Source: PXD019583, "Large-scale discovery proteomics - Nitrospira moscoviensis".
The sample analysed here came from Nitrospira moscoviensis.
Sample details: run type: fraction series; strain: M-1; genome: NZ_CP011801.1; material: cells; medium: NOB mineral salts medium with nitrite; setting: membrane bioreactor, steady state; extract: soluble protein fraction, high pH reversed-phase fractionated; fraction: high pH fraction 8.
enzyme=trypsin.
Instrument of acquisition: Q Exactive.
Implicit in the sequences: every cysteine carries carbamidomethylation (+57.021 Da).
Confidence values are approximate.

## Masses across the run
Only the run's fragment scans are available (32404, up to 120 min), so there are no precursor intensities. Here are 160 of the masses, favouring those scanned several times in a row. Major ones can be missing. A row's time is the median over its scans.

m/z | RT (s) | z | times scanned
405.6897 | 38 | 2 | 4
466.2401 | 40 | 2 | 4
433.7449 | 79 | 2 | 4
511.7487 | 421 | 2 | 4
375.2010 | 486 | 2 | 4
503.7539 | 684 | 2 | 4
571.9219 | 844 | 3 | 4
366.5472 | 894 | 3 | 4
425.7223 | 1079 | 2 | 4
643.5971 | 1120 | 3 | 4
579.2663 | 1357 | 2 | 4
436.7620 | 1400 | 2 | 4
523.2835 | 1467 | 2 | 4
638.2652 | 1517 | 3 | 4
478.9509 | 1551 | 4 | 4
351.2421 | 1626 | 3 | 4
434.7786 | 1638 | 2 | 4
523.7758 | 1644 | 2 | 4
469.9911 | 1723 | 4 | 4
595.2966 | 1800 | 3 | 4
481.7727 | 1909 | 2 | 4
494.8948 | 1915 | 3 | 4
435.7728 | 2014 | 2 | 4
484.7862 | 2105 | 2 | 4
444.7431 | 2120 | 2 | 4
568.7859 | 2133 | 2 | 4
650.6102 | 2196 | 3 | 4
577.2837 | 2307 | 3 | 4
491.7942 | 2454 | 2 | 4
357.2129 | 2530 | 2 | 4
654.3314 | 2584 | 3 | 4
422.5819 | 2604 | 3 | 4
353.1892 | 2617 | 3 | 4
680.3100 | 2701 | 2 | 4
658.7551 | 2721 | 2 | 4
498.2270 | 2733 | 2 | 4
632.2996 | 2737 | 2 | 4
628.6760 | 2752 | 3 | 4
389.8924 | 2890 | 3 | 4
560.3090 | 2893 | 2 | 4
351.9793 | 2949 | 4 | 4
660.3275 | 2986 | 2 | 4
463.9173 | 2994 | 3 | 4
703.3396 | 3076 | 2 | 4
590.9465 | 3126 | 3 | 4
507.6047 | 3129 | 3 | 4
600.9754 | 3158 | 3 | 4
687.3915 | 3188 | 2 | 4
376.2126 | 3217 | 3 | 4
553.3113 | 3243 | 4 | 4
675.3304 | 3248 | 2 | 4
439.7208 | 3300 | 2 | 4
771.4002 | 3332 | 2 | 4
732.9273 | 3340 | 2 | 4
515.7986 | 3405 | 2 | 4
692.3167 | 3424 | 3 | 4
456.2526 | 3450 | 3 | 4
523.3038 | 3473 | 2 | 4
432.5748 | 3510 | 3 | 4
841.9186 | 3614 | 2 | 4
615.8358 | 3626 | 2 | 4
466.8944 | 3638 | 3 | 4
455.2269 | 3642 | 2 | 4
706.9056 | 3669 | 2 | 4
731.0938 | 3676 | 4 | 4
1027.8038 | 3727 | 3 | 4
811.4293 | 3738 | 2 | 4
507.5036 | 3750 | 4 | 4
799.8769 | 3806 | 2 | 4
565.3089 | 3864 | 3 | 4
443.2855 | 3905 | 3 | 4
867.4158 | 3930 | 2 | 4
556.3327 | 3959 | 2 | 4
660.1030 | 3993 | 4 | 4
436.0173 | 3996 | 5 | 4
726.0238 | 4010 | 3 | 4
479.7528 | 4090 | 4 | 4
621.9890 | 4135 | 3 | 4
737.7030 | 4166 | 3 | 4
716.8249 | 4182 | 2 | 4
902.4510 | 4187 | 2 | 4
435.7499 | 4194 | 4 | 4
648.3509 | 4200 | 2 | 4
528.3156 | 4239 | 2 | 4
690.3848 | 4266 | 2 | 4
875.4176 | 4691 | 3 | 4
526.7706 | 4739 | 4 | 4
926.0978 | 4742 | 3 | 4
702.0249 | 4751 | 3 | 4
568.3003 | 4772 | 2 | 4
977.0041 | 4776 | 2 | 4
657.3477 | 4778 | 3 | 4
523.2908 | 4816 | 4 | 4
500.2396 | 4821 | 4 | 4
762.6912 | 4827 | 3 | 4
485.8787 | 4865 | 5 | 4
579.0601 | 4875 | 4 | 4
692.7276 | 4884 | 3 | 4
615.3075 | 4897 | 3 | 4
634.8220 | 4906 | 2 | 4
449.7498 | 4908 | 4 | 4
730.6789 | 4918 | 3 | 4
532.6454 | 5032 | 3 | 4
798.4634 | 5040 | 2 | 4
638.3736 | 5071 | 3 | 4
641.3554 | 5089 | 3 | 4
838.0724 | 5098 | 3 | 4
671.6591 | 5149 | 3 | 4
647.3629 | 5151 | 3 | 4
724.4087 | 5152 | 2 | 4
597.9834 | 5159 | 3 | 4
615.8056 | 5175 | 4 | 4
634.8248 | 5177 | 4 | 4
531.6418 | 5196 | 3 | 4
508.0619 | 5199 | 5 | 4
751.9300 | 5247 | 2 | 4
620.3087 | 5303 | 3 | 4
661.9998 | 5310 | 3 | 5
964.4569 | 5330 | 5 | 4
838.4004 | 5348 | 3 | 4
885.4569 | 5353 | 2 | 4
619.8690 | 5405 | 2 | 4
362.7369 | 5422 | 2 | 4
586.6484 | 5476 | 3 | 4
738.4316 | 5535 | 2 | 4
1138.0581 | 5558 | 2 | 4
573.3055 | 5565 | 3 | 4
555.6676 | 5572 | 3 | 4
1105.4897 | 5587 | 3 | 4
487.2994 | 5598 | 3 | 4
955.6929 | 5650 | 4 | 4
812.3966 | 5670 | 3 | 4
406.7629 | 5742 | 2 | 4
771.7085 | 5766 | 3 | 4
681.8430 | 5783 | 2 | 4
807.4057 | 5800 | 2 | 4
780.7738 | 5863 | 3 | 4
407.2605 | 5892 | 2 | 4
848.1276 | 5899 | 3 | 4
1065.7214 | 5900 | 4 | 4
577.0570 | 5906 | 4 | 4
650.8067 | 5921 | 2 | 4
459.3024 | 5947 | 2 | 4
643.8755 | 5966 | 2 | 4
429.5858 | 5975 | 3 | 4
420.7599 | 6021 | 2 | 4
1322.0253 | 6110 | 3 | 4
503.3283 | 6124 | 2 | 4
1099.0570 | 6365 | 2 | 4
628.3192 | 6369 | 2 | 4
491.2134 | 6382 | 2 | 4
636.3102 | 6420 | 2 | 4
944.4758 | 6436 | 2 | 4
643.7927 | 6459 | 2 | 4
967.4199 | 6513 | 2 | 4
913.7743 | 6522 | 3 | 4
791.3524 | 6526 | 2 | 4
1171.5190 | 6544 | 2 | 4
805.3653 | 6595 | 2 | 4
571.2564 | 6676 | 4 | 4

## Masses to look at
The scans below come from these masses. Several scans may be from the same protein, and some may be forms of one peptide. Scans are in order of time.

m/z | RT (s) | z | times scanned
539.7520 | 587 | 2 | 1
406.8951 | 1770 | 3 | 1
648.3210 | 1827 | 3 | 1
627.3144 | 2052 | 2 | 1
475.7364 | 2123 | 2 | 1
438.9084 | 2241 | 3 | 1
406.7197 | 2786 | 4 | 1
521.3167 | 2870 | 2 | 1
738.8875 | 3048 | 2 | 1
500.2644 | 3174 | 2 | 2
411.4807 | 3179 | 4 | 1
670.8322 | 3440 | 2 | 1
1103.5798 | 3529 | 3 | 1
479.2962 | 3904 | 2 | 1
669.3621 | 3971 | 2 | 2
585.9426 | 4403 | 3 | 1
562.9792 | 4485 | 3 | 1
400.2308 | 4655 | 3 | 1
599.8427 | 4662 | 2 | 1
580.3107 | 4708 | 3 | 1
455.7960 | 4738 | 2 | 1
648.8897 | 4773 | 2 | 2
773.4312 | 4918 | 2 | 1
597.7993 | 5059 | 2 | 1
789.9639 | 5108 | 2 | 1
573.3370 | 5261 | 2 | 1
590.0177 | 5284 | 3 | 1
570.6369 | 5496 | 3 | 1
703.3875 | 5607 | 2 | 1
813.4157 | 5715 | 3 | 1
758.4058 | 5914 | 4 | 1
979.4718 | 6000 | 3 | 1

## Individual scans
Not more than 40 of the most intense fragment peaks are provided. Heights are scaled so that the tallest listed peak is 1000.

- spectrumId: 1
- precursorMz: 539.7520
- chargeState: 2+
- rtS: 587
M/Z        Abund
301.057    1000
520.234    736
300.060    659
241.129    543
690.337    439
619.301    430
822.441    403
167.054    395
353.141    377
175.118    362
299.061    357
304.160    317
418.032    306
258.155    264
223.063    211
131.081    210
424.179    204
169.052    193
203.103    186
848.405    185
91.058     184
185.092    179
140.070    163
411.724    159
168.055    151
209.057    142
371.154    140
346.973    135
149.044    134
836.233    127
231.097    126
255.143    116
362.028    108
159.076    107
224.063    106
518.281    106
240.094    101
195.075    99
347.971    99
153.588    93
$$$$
Fragment ions: 175.118 is y1, 203.103 is a2, 231.097 is b2, 304.160 is y2, 371.154 is b4-H2O, 520.234 is y4, 619.301 is y5, 690.337 is y6, 848.405 is y8
Putative peptide: ETGTAVSEER (0.99)
Protein: Putative Histidine kinase with N-terminal NAD-binding region (NITMOv2_0123, A0A0K2G6J5)

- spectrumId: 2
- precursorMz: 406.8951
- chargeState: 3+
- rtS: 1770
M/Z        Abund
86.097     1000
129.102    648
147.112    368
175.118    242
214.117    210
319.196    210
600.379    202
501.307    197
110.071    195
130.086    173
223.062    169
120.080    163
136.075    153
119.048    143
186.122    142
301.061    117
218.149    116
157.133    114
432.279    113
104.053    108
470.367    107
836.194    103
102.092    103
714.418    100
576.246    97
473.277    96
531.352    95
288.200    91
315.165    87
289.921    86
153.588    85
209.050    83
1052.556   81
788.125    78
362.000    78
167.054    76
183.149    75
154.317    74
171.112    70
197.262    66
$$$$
Fragment ions: 86.097 is Imm-L/I, 104.053 is Imm-M, 129.102 is y1-H2O, 130.086 is y1-NH3, 147.112 is y1, 171.112 is b2, 218.149 is y2, 315.165 is GKE internal, 319.196 is y3, 432.279 is y4, 531.352 is y5
Putative peptide: LGKEEMVLTAK (0.99)
Protein: DNA-binding response regulator in two-component regulatory system with PhoR (Or CreC) (phoB, A0A0K2G852)

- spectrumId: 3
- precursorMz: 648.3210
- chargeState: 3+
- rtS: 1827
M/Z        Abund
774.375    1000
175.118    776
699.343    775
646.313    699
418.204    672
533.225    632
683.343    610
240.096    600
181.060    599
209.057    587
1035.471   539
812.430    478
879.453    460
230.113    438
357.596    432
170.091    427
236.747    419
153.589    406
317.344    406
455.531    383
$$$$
Fragment ions: 175.118 is y1, 230.113 is a2, 240.096 is b2-H2O, 418.204 is y3, 533.225 is y4, 646.313 is y5, 699.343 is b6, 774.375 is y6, 812.430 is b7
Putative peptide: QERPSTLTQQQLDQDR (0.90)
Protein: TonB-dependent receptor (NITMOv2_1614, A0A0K2GAR6)

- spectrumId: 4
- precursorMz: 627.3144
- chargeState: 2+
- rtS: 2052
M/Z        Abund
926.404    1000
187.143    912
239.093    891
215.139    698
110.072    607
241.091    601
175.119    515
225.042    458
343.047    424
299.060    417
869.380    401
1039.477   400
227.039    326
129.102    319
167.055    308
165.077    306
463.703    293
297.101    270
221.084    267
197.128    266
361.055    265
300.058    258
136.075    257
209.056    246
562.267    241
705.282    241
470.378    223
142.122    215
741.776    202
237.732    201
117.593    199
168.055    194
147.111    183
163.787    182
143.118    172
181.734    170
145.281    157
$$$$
Fragment ions: 110.072 is Imm-H, 136.075 is Imm-Y, 175.119 is y1, 187.143 is a2, 197.128 is b2-H2O, 215.139 is b2, 463.703 is y8++, 562.267 is y4, 869.380 is y7, 926.404 is y8, 1039.477 is y9
Putative peptide: LTIGGSYSHYR (0.99)
Protein: TonB-dependent receptor (NITMOv2_1614, A0A0K2GAR6)

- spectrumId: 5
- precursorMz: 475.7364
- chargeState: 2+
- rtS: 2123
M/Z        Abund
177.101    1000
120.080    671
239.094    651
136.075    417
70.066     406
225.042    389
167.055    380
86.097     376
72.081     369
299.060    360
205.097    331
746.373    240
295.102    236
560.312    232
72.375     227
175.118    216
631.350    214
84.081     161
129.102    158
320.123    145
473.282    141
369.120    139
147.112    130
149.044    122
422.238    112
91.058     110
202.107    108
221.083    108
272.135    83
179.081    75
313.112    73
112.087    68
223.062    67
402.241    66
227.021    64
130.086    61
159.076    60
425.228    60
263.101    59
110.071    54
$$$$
Fragment ions: 86.097 is Imm-L/I, 112.087 is Imm-R-NH3, 120.080 is Imm-F, 159.076 is AS internal, 175.118 is y1, 177.101 is a2, 205.097 is b2, 263.101 is FD internal, 272.135 is y2-NH3, 320.123 is b3, 402.241 is y3, 473.282 is y4, 560.312 is y5, 631.350 is y6, 746.373 is y7
Putative peptide: GFDASALNR (0.99)
Protein: TonB-dependent receptor (NITMOv2_1614, A0A0K2GAR6)

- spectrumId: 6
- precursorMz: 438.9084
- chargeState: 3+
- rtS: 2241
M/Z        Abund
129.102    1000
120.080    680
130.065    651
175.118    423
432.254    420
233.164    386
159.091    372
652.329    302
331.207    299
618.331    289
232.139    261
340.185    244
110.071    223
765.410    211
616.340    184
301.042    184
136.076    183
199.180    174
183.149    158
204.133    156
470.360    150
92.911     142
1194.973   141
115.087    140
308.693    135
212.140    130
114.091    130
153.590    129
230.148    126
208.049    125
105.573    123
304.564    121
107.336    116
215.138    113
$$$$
Fragment ions: 159.091 is Imm-W, 175.118 is y1, 212.140 is b2-H2O, 230.148 is b2, 232.139 is y2, 331.207 is y3, 340.185 is PLE internal, 432.254 is y4, 618.331 is y5
Putative peptide: TKPLEQWTVGR (0.99)
Protein: Putative Small-conductance mechanosensitive ion channel (NITMOv2_3885, A0A0K2GI23)

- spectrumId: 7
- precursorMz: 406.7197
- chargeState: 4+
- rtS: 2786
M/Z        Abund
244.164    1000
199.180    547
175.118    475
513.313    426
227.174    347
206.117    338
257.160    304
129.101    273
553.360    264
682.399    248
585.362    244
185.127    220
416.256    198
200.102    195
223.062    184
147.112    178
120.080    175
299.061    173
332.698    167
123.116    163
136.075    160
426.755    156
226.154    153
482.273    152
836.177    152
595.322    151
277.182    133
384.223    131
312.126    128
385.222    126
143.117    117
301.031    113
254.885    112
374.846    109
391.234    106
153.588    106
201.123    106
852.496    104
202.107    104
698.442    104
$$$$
Fragment ions: 175.118 is y1, 185.127 is b2, 277.182 is y4++, 332.698 is y5-H2O++, 384.223 is b4, 391.234 is y6++, 426.755 is y7++, 482.273 is y8-NH3++, 553.360 is y4, 682.399 is y5, 852.496 is y7
Putative peptide: LAAQMEQAVEHLKR (0.99)
Protein: Ribosome-recycling factor (frr, A0A0K2GB51)

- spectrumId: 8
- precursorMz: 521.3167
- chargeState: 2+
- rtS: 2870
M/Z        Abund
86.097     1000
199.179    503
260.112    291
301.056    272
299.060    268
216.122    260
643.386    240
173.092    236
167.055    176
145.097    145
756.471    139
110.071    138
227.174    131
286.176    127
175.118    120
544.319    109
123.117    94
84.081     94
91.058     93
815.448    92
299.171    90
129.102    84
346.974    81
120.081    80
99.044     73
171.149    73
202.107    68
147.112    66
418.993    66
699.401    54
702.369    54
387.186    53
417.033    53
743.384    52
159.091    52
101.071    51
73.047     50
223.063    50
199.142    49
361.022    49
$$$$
Fragment ions: 84.081 is Imm-K-NH3, 86.097 is Imm-L/I, 101.071 is Imm-Q, 129.102 is y1-H2O, 147.112 is y1, 199.179 is a2, 227.174 is b2, 299.171 is LNA internal, 387.186 is y3-NH3, 702.369 is y6, 815.448 is y7
Putative peptide: LILNALQEK (0.90)
Protein: Ribonuclease (rnhC, A0A0K2G8L7)

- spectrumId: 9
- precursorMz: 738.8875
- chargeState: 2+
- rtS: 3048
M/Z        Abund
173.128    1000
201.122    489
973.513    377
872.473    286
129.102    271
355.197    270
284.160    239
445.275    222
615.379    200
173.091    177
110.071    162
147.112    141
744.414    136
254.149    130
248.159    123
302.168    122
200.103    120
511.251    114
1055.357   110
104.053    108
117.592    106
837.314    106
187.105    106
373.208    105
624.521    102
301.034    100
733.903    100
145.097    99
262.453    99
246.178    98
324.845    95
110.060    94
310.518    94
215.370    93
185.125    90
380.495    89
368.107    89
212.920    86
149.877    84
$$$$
Fragment ions: 104.053 is Imm-M, 129.102 is y1-H2O, 145.097 is TA-CO internal, 147.112 is y1, 173.091 is TA internal, 173.128 is a2, 185.125 is LA internal, 200.103 is AQ internal, 201.122 is b2, 246.178 is y2, 284.160 is b3-H2O, 302.168 is b3, 355.197 is b4-H2O, 373.208 is b4, 445.275 is y4, 615.379 is y6, 744.414 is y7, 872.473 is y9, 973.513 is y10
Putative peptide: TVTAMTGAEGLAQVK (0.99)
Protein: DNA-binding response regulator in two-component regulatory system with PhoR (Or CreC) (phoB, A0A0K2G852)

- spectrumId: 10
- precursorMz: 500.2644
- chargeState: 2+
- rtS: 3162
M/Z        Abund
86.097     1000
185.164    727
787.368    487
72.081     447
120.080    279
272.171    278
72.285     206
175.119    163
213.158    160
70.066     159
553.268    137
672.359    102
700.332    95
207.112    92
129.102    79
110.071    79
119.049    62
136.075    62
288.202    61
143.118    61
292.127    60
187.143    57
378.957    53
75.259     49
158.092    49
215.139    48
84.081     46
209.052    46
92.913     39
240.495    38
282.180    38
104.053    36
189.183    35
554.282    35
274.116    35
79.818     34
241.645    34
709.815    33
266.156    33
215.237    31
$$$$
Fragment ions: 72.081 is Imm-V, 86.097 is Imm-L/I, 120.080 is Imm-F, 158.092 is y1-NH3, 175.119 is y1, 185.164 is a2, 213.158 is b2, 274.116 is SFG-H2O internal, 282.180 is b3-H2O, 292.127 is SFG internal, 553.268 is y5, 700.332 is y6, 787.368 is y7
Putative peptide: VISFGFSSR (0.99)
Protein: UDP-N-acetylmuramoyl-tripeptide--D-alanyl-D-alanine ligase (murF, A0A0K2G873)

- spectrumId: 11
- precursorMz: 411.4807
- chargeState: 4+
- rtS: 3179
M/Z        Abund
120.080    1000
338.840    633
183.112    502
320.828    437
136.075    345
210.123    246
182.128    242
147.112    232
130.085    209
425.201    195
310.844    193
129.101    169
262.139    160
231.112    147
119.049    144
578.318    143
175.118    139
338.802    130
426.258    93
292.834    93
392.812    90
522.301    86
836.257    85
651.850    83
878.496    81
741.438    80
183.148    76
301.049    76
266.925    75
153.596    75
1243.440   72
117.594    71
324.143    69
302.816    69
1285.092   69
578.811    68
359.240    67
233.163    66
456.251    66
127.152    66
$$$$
Fragment ions: 120.080 is Imm-F, 129.101 is y1-H2O, 130.085 is y1-NH3, 136.075 is Imm-Y, 147.112 is y1, 210.123 is b2-H2O, 262.139 is y2, 425.201 is y3, 578.318 is y9++, 651.850 is y10++
Putative peptide: QVIFNLRPLHYDK (0.90)
Protein: Putative Histidine kinase with N-terminal NAD-binding region (NITMOv2_0123, A0A0K2G6J5)

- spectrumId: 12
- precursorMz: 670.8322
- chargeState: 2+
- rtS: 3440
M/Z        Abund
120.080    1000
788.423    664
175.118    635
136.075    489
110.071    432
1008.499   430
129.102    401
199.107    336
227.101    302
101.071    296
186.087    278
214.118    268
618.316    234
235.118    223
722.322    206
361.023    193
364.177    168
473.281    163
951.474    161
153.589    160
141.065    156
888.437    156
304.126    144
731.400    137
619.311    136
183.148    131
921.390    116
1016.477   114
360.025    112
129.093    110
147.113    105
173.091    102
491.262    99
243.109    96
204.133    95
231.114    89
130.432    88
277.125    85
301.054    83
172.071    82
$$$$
Fragment ions: 120.080 is Imm-F, 136.075 is Imm-Y, 175.118 is y1, 186.087 is b3, 618.316 is y5, 731.400 is y6, 788.423 is y7, 921.390 is b10-H2O, 951.474 is y8, 1008.499 is y9
Putative peptide: GGAFGYGLSENIR (0.99)
Protein: T6SS Phospholipase effector Tle1-like catalytic domain-containing protein (NITMOv2_1396, A0A0K2GA44)

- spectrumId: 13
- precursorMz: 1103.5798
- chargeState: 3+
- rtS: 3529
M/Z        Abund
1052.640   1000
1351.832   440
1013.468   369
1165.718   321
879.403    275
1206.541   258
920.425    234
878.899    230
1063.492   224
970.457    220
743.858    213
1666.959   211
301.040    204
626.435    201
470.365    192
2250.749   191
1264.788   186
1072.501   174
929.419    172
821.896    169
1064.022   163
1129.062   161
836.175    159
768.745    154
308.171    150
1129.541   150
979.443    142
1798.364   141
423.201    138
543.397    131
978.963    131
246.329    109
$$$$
Fragment ions: no ion series assigned
Putative peptide: none found
Some peaks fit a peptide that may have been co-isolated: HAVDQERPSADLGHQDTVSVLPTVELRPIK, charge 3, m/z 1103.25; its peaks: 308.171 is b3, 423.201 is b4, 626.435 is y5, 1052.640 is y9, 1351.832 is y12

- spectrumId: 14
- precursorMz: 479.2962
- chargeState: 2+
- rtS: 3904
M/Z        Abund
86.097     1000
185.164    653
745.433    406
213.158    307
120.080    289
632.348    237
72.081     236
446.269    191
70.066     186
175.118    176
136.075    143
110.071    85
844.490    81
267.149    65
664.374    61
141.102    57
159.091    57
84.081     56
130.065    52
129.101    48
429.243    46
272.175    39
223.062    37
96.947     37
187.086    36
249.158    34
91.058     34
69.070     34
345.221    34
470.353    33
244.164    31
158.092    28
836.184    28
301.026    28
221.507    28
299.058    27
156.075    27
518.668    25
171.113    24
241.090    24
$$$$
Fragment ions: 72.081 is Imm-V, 86.097 is Imm-L/I, 158.092 is y1-NH3, 159.091 is Imm-W, 171.113 is GL internal, 175.118 is y1, 185.164 is a2, 213.158 is b2, 345.221 is y3, 429.243 is y4-NH3, 446.269 is y4, 632.348 is y5, 745.433 is y6, 844.490 is y7
Putative peptide: IVLWTGLR (0.99)
Protein: TonB-dependent receptor (NITMOv2_1614, A0A0K2GAR6)

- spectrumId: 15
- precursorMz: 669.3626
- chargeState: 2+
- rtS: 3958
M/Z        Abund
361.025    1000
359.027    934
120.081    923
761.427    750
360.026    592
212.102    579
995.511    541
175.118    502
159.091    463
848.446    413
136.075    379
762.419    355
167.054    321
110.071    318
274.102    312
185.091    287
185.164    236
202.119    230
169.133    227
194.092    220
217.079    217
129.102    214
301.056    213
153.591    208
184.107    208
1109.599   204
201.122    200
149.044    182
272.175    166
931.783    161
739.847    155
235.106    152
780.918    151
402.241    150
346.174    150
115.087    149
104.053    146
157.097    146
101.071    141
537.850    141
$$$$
Fragment ions: 101.071 is a1, 120.081 is Imm-F, 136.075 is Imm-Y, 175.118 is y1, 202.119 is a2, 212.102 is b2-H2O, 402.241 is y3, 761.427 is y6, 848.446 is y7, 995.511 is y8
Putative peptide: QTIFSPYVLNR (0.99)
Protein: TonB-dependent receptor (NITMOv2_1614, A0A0K2GAR6)

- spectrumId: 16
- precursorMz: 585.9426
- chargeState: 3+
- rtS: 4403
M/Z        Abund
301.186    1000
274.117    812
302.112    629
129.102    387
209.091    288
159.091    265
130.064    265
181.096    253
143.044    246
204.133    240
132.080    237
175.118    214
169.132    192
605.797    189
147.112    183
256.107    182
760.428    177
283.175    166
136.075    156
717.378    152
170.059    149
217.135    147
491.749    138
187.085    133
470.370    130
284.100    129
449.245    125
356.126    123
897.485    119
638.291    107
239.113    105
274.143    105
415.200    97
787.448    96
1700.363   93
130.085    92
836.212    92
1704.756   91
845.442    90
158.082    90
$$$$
Fragment ions: no ion series assigned
Putative peptide: no reliable match

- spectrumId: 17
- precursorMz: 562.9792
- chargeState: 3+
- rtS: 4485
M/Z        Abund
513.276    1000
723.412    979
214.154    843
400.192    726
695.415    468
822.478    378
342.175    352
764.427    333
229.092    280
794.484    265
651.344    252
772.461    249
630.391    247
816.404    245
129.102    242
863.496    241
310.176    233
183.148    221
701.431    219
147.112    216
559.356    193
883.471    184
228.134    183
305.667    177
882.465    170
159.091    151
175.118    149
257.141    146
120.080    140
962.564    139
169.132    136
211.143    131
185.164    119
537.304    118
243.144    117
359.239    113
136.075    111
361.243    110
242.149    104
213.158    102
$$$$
Fragment ions: 175.118 is y1, 359.239 is y3, 400.192 is b8-NH3++, 559.356 is y5, 630.391 is y6, 701.431 is y7, 772.461 is y8, 816.404 is b8
Putative peptide: TKAESDLAVAAASILAR (0.90)
Protein: Ribonuclease (rnhC, A0A0K2G8L7)
Likely co-fragmented peptide: RNEIPLVVLNNLYK, charge 3, m/z 562.33; its peaks: 147.112 is y1, 310.176 is y2, 513.276 is b4, 537.304 is y4, 651.344 is y5, 723.412 is b6, 764.427 is y6, 822.478 is b7, 863.496 is y7, 962.564 is y8

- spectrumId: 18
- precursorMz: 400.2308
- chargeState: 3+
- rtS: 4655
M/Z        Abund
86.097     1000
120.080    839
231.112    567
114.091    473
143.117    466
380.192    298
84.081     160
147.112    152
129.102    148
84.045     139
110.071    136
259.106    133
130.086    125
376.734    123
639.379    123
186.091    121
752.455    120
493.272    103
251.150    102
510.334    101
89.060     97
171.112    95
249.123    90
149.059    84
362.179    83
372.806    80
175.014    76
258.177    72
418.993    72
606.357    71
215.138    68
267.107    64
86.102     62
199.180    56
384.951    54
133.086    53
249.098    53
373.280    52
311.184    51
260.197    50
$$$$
Fragment ions: 84.045 is Imm-E-H2O, 84.081 is Imm-K-NH3, 86.097 is Imm-L/I, 110.071 is Imm-H, 120.080 is Imm-F, 129.102 is y1-H2O, 130.086 is y1-NH3, 143.117 is GL-CO internal, 147.112 is y1, 171.112 is GL internal, 249.098 is EH-H2O internal, 249.123 is a2, 251.150 is HL internal, 259.106 is b2-H2O, 260.197 is y2, 267.107 is EH internal, 311.184 is y5-H2O++, 362.179 is LEH-H2O internal, 373.280 is y3, 376.734 is y6++, 380.192 is LEH internal, 493.272 is LLEH internal, 510.334 is y4, 639.379 is y5, 752.455 is y6
Putative peptide: EFGLLEHLLK (0.99)
Protein: DNA-binding response regulator in two-component regulatory system with PhoR (Or CreC) (phoB, A0A0K2G852)

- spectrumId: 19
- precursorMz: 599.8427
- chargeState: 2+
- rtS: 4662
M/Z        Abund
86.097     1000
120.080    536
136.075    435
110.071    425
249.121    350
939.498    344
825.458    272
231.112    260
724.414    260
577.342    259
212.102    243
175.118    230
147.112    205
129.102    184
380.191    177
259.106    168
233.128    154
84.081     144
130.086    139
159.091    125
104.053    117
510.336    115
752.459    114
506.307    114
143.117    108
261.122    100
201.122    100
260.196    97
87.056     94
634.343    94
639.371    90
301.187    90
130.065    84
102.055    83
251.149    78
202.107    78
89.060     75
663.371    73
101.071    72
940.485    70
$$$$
The same neutral mass as scan 18, at another charge and at about the same time. The peaks in common include that scan's y1, y2, y4, y5 and y6.
Fragment ions: 84.081 is Imm-K-NH3, 86.097 is Imm-L/I, 102.055 is a1, 110.071 is Imm-H, 120.080 is Imm-F, 129.102 is y1-H2O, 130.086 is y1-NH3, 147.112 is y1, 249.121 is a2, 251.149 is HL internal, 259.106 is b2-H2O, 260.196 is y2, 380.191 is LEH internal, 510.336 is y4, 639.371 is y5, 752.459 is y6, 939.498 is b8
Putative peptide: EFGLLEHLLK (0.99)
Protein: DNA-binding response regulator in two-component regulatory system with PhoR (Or CreC) (phoB, A0A0K2G852)
Likely co-fragmented peptide: YPNTFAALFR, charge 2, m/z 600.31; its peaks: 175.118 is y1, 261.122 is b2, 506.307 is y4, 577.342 is y5, 724.414 is y6, 825.458 is y7

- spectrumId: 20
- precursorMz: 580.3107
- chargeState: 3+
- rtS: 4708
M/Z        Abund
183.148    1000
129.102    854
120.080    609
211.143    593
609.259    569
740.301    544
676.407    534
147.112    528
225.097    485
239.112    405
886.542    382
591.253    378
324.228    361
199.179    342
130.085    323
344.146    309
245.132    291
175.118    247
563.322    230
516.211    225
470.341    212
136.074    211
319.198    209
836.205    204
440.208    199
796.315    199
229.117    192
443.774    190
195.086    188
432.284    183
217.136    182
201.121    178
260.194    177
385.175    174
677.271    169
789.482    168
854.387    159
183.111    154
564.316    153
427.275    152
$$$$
Fragment ions: 129.102 is y1-H2O, 130.085 is y1-NH3, 147.112 is y1, 201.121 is y2-NH3, 225.097 is b2, 319.198 is y3, 324.228 is LPI internal, 432.284 is y4, 443.774 is y8++, 516.211 is PDTAM internal, 563.322 is y5, 591.253 is b6-H2O, 609.259 is b6, 676.407 is y6, 740.301 is b7, 789.482 is y7, 886.542 is y8
Putative peptide: SHPDTAMLPIIMLTAK (0.99)
Protein: DNA-binding response regulator in two-component regulatory system with PhoR (Or CreC) (phoB, A0A0K2G852)

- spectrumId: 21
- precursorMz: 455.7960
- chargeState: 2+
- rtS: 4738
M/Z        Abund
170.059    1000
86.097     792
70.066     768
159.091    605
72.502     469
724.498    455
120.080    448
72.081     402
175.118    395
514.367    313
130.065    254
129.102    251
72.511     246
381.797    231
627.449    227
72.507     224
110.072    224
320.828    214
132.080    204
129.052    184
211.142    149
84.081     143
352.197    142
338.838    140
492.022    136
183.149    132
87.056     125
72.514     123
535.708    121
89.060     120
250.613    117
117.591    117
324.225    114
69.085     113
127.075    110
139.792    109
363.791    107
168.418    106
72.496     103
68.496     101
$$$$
Fragment ions: 70.066 is Imm-P, 86.097 is Imm-L/I, 159.091 is Imm-W, 175.118 is y1, 514.367 is y4, 627.449 is y5, 724.498 is y6
Putative peptide: WPLLILR (0.98)
Protein: D-xylulose 5-phosphate/D-fructose 6-phosphate phosphoketolase (xfp, A0A0K2GDM8)

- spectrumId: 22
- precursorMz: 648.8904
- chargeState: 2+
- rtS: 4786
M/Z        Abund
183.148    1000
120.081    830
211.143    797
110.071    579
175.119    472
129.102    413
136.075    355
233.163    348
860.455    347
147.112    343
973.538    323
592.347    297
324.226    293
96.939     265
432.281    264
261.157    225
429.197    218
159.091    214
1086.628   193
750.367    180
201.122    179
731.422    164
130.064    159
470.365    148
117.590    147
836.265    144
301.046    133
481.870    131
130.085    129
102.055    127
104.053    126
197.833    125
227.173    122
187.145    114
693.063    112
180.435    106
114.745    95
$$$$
Fragment ions: 102.055 is Imm-E, 129.102 is y1-H2O, 130.085 is y1-NH3, 147.112 is y1, 183.148 is a2, 211.143 is b2, 324.226 is b3, 429.197 is LEDA internal, 432.281 is y4, 592.347 is y11++, 731.422 is y7, 973.538 is y9, 1086.628 is y10
Putative peptide: LPLLEDAIVSVK (0.99)
Protein: DNA-binding response regulator in two-component regulatory system with PhoR (Or CreC) (phoB, A0A0K2G852)

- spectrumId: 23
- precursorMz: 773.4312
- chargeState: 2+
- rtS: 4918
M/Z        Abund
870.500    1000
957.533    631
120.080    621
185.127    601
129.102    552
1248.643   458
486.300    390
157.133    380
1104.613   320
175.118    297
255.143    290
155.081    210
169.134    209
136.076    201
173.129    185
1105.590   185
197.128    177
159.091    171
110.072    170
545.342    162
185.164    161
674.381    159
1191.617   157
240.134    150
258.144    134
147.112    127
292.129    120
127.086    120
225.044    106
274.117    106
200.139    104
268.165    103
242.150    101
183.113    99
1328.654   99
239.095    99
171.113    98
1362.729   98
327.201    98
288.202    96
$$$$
Fragment ions: 120.080 is Imm-F, 157.133 is a2, 169.134 is PV-CO internal, 171.113 is LG internal, 175.118 is y1, 185.127 is b2, 197.128 is PV internal, 240.134 is LGS-H2O internal, 242.150 is ALG internal, 258.144 is LGS internal, 274.117 is GSF-H2O internal, 288.202 is y2, 292.129 is GSF internal, 545.342 is y5, 674.381 is y6, 870.500 is y8, 957.533 is y9, 1248.643 is y12
Putative peptide: LALGSFSPVEASVLR (0.99)
Protein: Uncharacterized transporter yedA (NITMOv2_0921, A0A0K2G8U2)

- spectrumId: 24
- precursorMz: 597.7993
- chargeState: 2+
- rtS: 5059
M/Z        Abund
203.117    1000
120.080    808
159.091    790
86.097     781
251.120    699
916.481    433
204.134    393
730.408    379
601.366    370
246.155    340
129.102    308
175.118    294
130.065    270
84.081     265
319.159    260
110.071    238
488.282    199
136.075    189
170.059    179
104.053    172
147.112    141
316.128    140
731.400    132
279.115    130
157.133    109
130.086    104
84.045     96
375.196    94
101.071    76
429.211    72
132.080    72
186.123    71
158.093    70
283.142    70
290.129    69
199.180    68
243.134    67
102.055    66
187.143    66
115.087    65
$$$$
Fragment ions: 84.045 is Imm-E-H2O, 86.097 is Imm-L/I, 102.055 is Imm-E, 104.053 is Imm-M, 120.080 is Imm-F, 158.093 is y1-NH3, 159.091 is Imm-W, 175.118 is y1, 243.134 is EL internal, 246.155 is y2, 251.120 is a2, 279.115 is b2, 316.128 is WE internal, 375.196 is y3, 429.211 is WEL internal, 488.282 is y4, 601.366 is y5, 730.408 is y6, 916.481 is y7
Putative peptide: FMWELIEAR (0.99)
Protein: Putative Histidine kinase with N-terminal NAD-binding region (NITMOv2_0123, A0A0K2G6J5)

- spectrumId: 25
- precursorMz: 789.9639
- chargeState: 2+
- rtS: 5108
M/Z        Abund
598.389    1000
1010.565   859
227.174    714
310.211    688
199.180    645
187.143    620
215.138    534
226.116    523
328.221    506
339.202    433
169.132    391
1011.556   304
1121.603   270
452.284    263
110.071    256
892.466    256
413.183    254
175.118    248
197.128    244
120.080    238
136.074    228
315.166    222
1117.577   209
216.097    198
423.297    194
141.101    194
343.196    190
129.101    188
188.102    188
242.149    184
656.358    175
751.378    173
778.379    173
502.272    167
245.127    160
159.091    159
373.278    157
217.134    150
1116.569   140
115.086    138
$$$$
Fragment ions: 129.101 is y1-H2O, 159.091 is Imm-W, 187.143 is IT-CO internal, 197.128 is IT-H2O internal, 199.180 is a2, 215.138 is IT internal, 226.116 is QP internal, 227.174 is b2, 242.149 is IQ internal, 310.211 is b3-H2O, 328.221 is b3, 339.202 is IQP internal, 343.196 is TIQ internal, 373.278 is y3, 413.183 is PWE internal, 423.297 is b4-H2O, 452.284 is PQLI internal, 598.389 is y5, 751.378 is PWEPQL internal, 1010.565 is y8, 1121.603 is y9-NH3
Putative peptide: LITIQPWEPQLIK (0.90)
Protein: Ribosome-recycling factor (frr, A0A0K2GB51)

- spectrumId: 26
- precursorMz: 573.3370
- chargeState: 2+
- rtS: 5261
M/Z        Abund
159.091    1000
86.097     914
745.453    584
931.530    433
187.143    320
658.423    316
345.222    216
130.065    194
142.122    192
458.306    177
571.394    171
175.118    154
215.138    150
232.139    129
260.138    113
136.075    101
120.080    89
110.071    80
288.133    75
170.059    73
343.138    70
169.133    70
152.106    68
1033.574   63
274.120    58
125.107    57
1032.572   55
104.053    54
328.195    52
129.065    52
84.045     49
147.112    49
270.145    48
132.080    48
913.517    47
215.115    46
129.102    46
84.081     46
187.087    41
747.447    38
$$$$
Fragment ions: 86.097 is Imm-L/I, 159.091 is Imm-W, 175.118 is y1, 187.143 is a2, 215.115 is y2-NH3, 215.138 is b2, 232.139 is y2, 260.138 is TW-CO internal, 274.120 is WS internal, 288.133 is TW internal, 328.195 is y3-NH3, 345.222 is y3, 458.306 is y4, 571.394 is y5, 658.423 is y6, 745.453 is y7, 913.517 is y8-H2O, 931.530 is y8, 1032.572 is y9, 1033.574 is y9 M+1
Putative peptide: LTWSSLILGR (0.99)
Protein: TonB-dependent receptor (NITMOv2_1614, A0A0K2GAR6)

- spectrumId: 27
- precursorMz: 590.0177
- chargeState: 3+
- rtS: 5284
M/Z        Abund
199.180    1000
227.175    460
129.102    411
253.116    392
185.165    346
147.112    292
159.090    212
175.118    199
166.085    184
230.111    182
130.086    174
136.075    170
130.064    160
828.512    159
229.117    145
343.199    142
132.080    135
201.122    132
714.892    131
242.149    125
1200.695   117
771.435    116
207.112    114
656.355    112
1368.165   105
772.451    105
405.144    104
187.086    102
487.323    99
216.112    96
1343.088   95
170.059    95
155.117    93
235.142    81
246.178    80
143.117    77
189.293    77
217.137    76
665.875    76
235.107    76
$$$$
Fragment ions: 129.102 is y1-H2O, 130.086 is y1-NH3, 147.112 is y1, 199.180 is a2, 227.175 is b2, 246.178 is y2, 487.323 is y4, 656.355 is y11-H2O++, 714.892 is y12++, 771.435 is y13++, 828.512 is y7, 1200.695 is y10
Putative peptide: ILIVEDEKDILQLVK (0.99)
Protein: DNA-binding response regulator in two-component regulatory system with PhoR (Or CreC) (phoB, A0A0K2G852)

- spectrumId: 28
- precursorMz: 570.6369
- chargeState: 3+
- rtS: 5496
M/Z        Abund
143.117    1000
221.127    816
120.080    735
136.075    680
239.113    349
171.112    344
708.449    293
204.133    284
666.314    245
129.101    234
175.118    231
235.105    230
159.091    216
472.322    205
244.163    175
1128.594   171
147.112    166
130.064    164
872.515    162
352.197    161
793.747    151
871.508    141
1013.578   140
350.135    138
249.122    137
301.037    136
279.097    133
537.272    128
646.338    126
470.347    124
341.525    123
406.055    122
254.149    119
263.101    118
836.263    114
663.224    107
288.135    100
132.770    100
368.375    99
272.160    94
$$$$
Fragment ions: 120.080 is Imm-F, 136.075 is Imm-Y, 143.117 is a2, 171.112 is b2, 175.118 is y1, 221.127 is TF-CO internal, 235.105 is AY internal, 244.163 is a3, 249.122 is TF internal, 254.149 is b3-H2O, 272.160 is b3, 279.097 is YD internal, 350.135 is YDA internal, 472.322 is y4, 646.338 is y11++, 708.449 is y6, 871.508 is y7, 1013.578 is y9, 1128.594 is y10
Putative peptide: GITFYDAAYHVLALR (0.99)
Protein: PIN domain-containing protein (NITMOv2_0937, A0A0K2G8S2)

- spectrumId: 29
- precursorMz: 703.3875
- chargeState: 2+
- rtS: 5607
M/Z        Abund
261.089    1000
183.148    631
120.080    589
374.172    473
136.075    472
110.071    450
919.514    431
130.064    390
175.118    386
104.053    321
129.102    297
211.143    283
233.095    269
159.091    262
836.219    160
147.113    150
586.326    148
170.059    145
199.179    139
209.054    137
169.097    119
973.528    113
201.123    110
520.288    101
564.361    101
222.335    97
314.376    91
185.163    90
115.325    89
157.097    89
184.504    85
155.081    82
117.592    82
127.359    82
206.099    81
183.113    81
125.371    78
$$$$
Fragment ions: 104.053 is Imm-M, 129.102 is y1-H2O, 136.075 is Imm-Y, 147.113 is y1, 233.095 is a2, 261.089 is b2, 374.172 is b3, 919.514 is y8
Putative peptide: MELIPALTNYLK (0.90)
Protein: Putative Histidine kinase with N-terminal NAD-binding region (NITMOv2_0123, A0A0K2G6J5)

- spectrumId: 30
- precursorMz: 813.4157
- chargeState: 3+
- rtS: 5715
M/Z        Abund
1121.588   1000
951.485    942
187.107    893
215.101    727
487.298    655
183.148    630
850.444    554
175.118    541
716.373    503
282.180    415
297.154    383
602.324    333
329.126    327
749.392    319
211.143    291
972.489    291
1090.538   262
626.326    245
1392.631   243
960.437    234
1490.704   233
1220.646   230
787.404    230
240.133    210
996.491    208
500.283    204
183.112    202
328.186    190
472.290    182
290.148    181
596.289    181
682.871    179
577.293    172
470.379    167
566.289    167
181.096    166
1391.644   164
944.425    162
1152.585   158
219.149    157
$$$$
Fragment ions: 175.118 is y1, 187.107 is a2, 215.101 is b2, 328.186 is b3, 487.298 is y5, 602.324 is y6, 749.392 is y7, 850.444 is y8, 951.485 is y9, 1121.588 is y11
Putative peptide: DVLEHSFDKFVGITTFDAAGLR (0.90)
Protein: Lipoprotein (NITMOv2_1951, A0A0K2GBP1)

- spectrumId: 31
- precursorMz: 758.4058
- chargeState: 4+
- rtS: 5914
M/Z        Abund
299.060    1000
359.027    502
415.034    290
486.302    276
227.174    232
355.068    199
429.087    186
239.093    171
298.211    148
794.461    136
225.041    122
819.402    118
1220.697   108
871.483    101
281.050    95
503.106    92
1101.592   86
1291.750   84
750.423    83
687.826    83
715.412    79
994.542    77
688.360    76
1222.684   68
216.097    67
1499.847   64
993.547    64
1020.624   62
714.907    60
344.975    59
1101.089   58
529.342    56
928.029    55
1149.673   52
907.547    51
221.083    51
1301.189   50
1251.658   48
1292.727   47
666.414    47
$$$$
Fragment ions: 216.097 is TGG internal, 227.174 is b2, 298.211 is b3, 529.342 is y4, 666.414 is y5, 714.907 is y13++, 715.412 is y13++ M+1, 750.423 is y14++, 794.461 is y7, 871.483 is y16++, 907.547 is y8, 928.029 is y17++, 993.547 is y18++, 1020.624 is y9, 1101.089 is y20++, 1101.592 is y20++ M+1, 1149.673 is y10, 1220.697 is y11, 1291.750 is y12, 1301.189 is y25++, 1499.847 is y14
Putative peptide: IIAMTGGGQSQMIEIAHAAELLGAHQILR selected as M+1 (0.98)
Protein: Response regulator receiver domain (NITMOv2_3262, A0A0K2GGA3)

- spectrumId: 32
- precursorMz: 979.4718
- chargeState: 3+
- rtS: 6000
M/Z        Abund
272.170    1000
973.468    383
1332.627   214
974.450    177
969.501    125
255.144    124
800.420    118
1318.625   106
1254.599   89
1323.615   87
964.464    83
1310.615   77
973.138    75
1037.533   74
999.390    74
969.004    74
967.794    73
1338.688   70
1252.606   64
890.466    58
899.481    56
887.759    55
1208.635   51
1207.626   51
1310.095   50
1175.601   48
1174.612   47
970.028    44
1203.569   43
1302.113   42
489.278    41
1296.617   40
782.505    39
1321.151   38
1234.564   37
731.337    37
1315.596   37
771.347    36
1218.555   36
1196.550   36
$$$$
Fragment ions: no ion series assigned
Putative peptide: unknown

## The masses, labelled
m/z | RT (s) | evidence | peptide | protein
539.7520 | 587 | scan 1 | ETGTAVSEER | Putative Histidine kinase with N-terminal NAD-binding region (A0A0K2G6J5)
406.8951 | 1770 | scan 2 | LGKEEMVLTAK | phoB
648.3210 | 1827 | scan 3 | QERPSTLTQQQLDQDR | TonB-dependent receptor (A0A0K2GAR6)
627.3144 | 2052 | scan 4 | LTIGGSYSHYR | TonB-dependent receptor (A0A0K2GAR6)
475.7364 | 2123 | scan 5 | GFDASALNR | TonB-dependent receptor (A0A0K2GAR6)
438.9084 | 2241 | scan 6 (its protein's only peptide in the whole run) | TKPLEQWTVGR | Putative Small-conductance mechanosensitive ion channel (A0A0K2GI23) (rests on one peptide)
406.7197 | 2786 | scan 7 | LAAQMEQAVEHLKR | frr
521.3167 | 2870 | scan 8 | LILNALQEK | rnhC
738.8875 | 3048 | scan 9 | TVTAMTGAEGLAQVK | phoB
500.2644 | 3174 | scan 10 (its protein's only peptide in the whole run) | VISFGFSSR | murF (rests on one peptide)
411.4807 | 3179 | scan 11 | QVIFNLRPLHYDK | Putative Histidine kinase with N-terminal NAD-binding region (A0A0K2G6J5)
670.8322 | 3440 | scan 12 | GGAFGYGLSENIR | T6SS Phospholipase effector Tle1-like catalytic domain-containing protein (A0A0K2GA44)
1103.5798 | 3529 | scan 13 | unassigned | -
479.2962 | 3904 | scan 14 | IVLWTGLR | TonB-dependent receptor (A0A0K2GAR6)
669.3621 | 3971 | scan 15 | QTIFSPYVLNR | TonB-dependent receptor (A0A0K2GAR6)
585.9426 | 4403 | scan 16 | unassigned | -
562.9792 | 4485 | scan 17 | TKAESDLAVAAASILAR | rnhC
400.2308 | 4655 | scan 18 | EFGLLEHLLK | phoB
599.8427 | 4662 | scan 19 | EFGLLEHLLK | phoB
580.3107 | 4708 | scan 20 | SHPDTAMLPIIMLTAK | phoB
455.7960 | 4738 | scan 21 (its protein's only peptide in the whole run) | WPLLILR | xfp (rests on one peptide)
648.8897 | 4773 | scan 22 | LPLLEDAIVSVK | phoB
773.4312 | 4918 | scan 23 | LALGSFSPVEASVLR | Uncharacterized transporter yedA (A0A0K2G8U2)
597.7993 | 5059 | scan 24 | FMWELIEAR | Putative Histidine kinase with N-terminal NAD-binding region (A0A0K2G6J5)
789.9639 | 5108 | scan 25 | LITIQPWEPQLIK | frr
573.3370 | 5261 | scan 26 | LTWSSLILGR | TonB-dependent receptor (A0A0K2GAR6)
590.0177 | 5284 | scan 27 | ILIVEDEKDILQLVK | phoB
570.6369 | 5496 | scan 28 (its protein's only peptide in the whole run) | GITFYDAAYHVLALR | PIN domain-containing protein (A0A0K2G8S2) (rests on one peptide)
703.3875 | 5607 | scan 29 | MELIPALTNYLK | Putative Histidine kinase with N-terminal NAD-binding region (A0A0K2G6J5)
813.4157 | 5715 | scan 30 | DVLEHSFDKFVGITTFDAAGLR | Lipoprotein (A0A0K2GBP1)
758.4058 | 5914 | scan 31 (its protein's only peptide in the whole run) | IIAMTGGGQSQMIEIAHAAELLGAHQILR selected as M+1 | Response regulator receiver domain (A0A0K2GGA3) (rests on one peptide)
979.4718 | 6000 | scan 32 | unassigned | -

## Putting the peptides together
- Scans 1, 11, 24 and 29: 4 peptides of Putative Histidine kinase with N-terminal NAD-binding region (NITMOv2_0123, A0A0K2G6J5). These scans cover residues 117-125, 149-158 and 214-238 of its 369 residues.
- Scans 2, 9, 18, 19, 20, 22 and 27: 6 peptides of DNA-binding response regulator in two-component regulatory system with PhoR (Or CreC) (phoB, A0A0K2G852). These scans cover residues 9-23, 33-47, 74-89, 154-174 and 212-223 of its 236 residues.
- Scans 3, 4, 5, 14, 15 and 26: 6 peptides of TonB-dependent receptor (NITMOv2_1614, A0A0K2GAR6). These scans cover residues 266-292, 365-374, 413-423, 430-437 and 548-556 of its 715 residues.
- Scans 7 and 25: 2 peptides of Ribosome-recycling factor (frr, A0A0K2GB51). These scans cover residues 11-24 and 66-78 of its 187 residues.
- Scans 8 and 17: 2 peptides of Ribonuclease (rnhC, A0A0K2G8L7). These scans cover residues 120-128 and 138-154 of its 217 residues.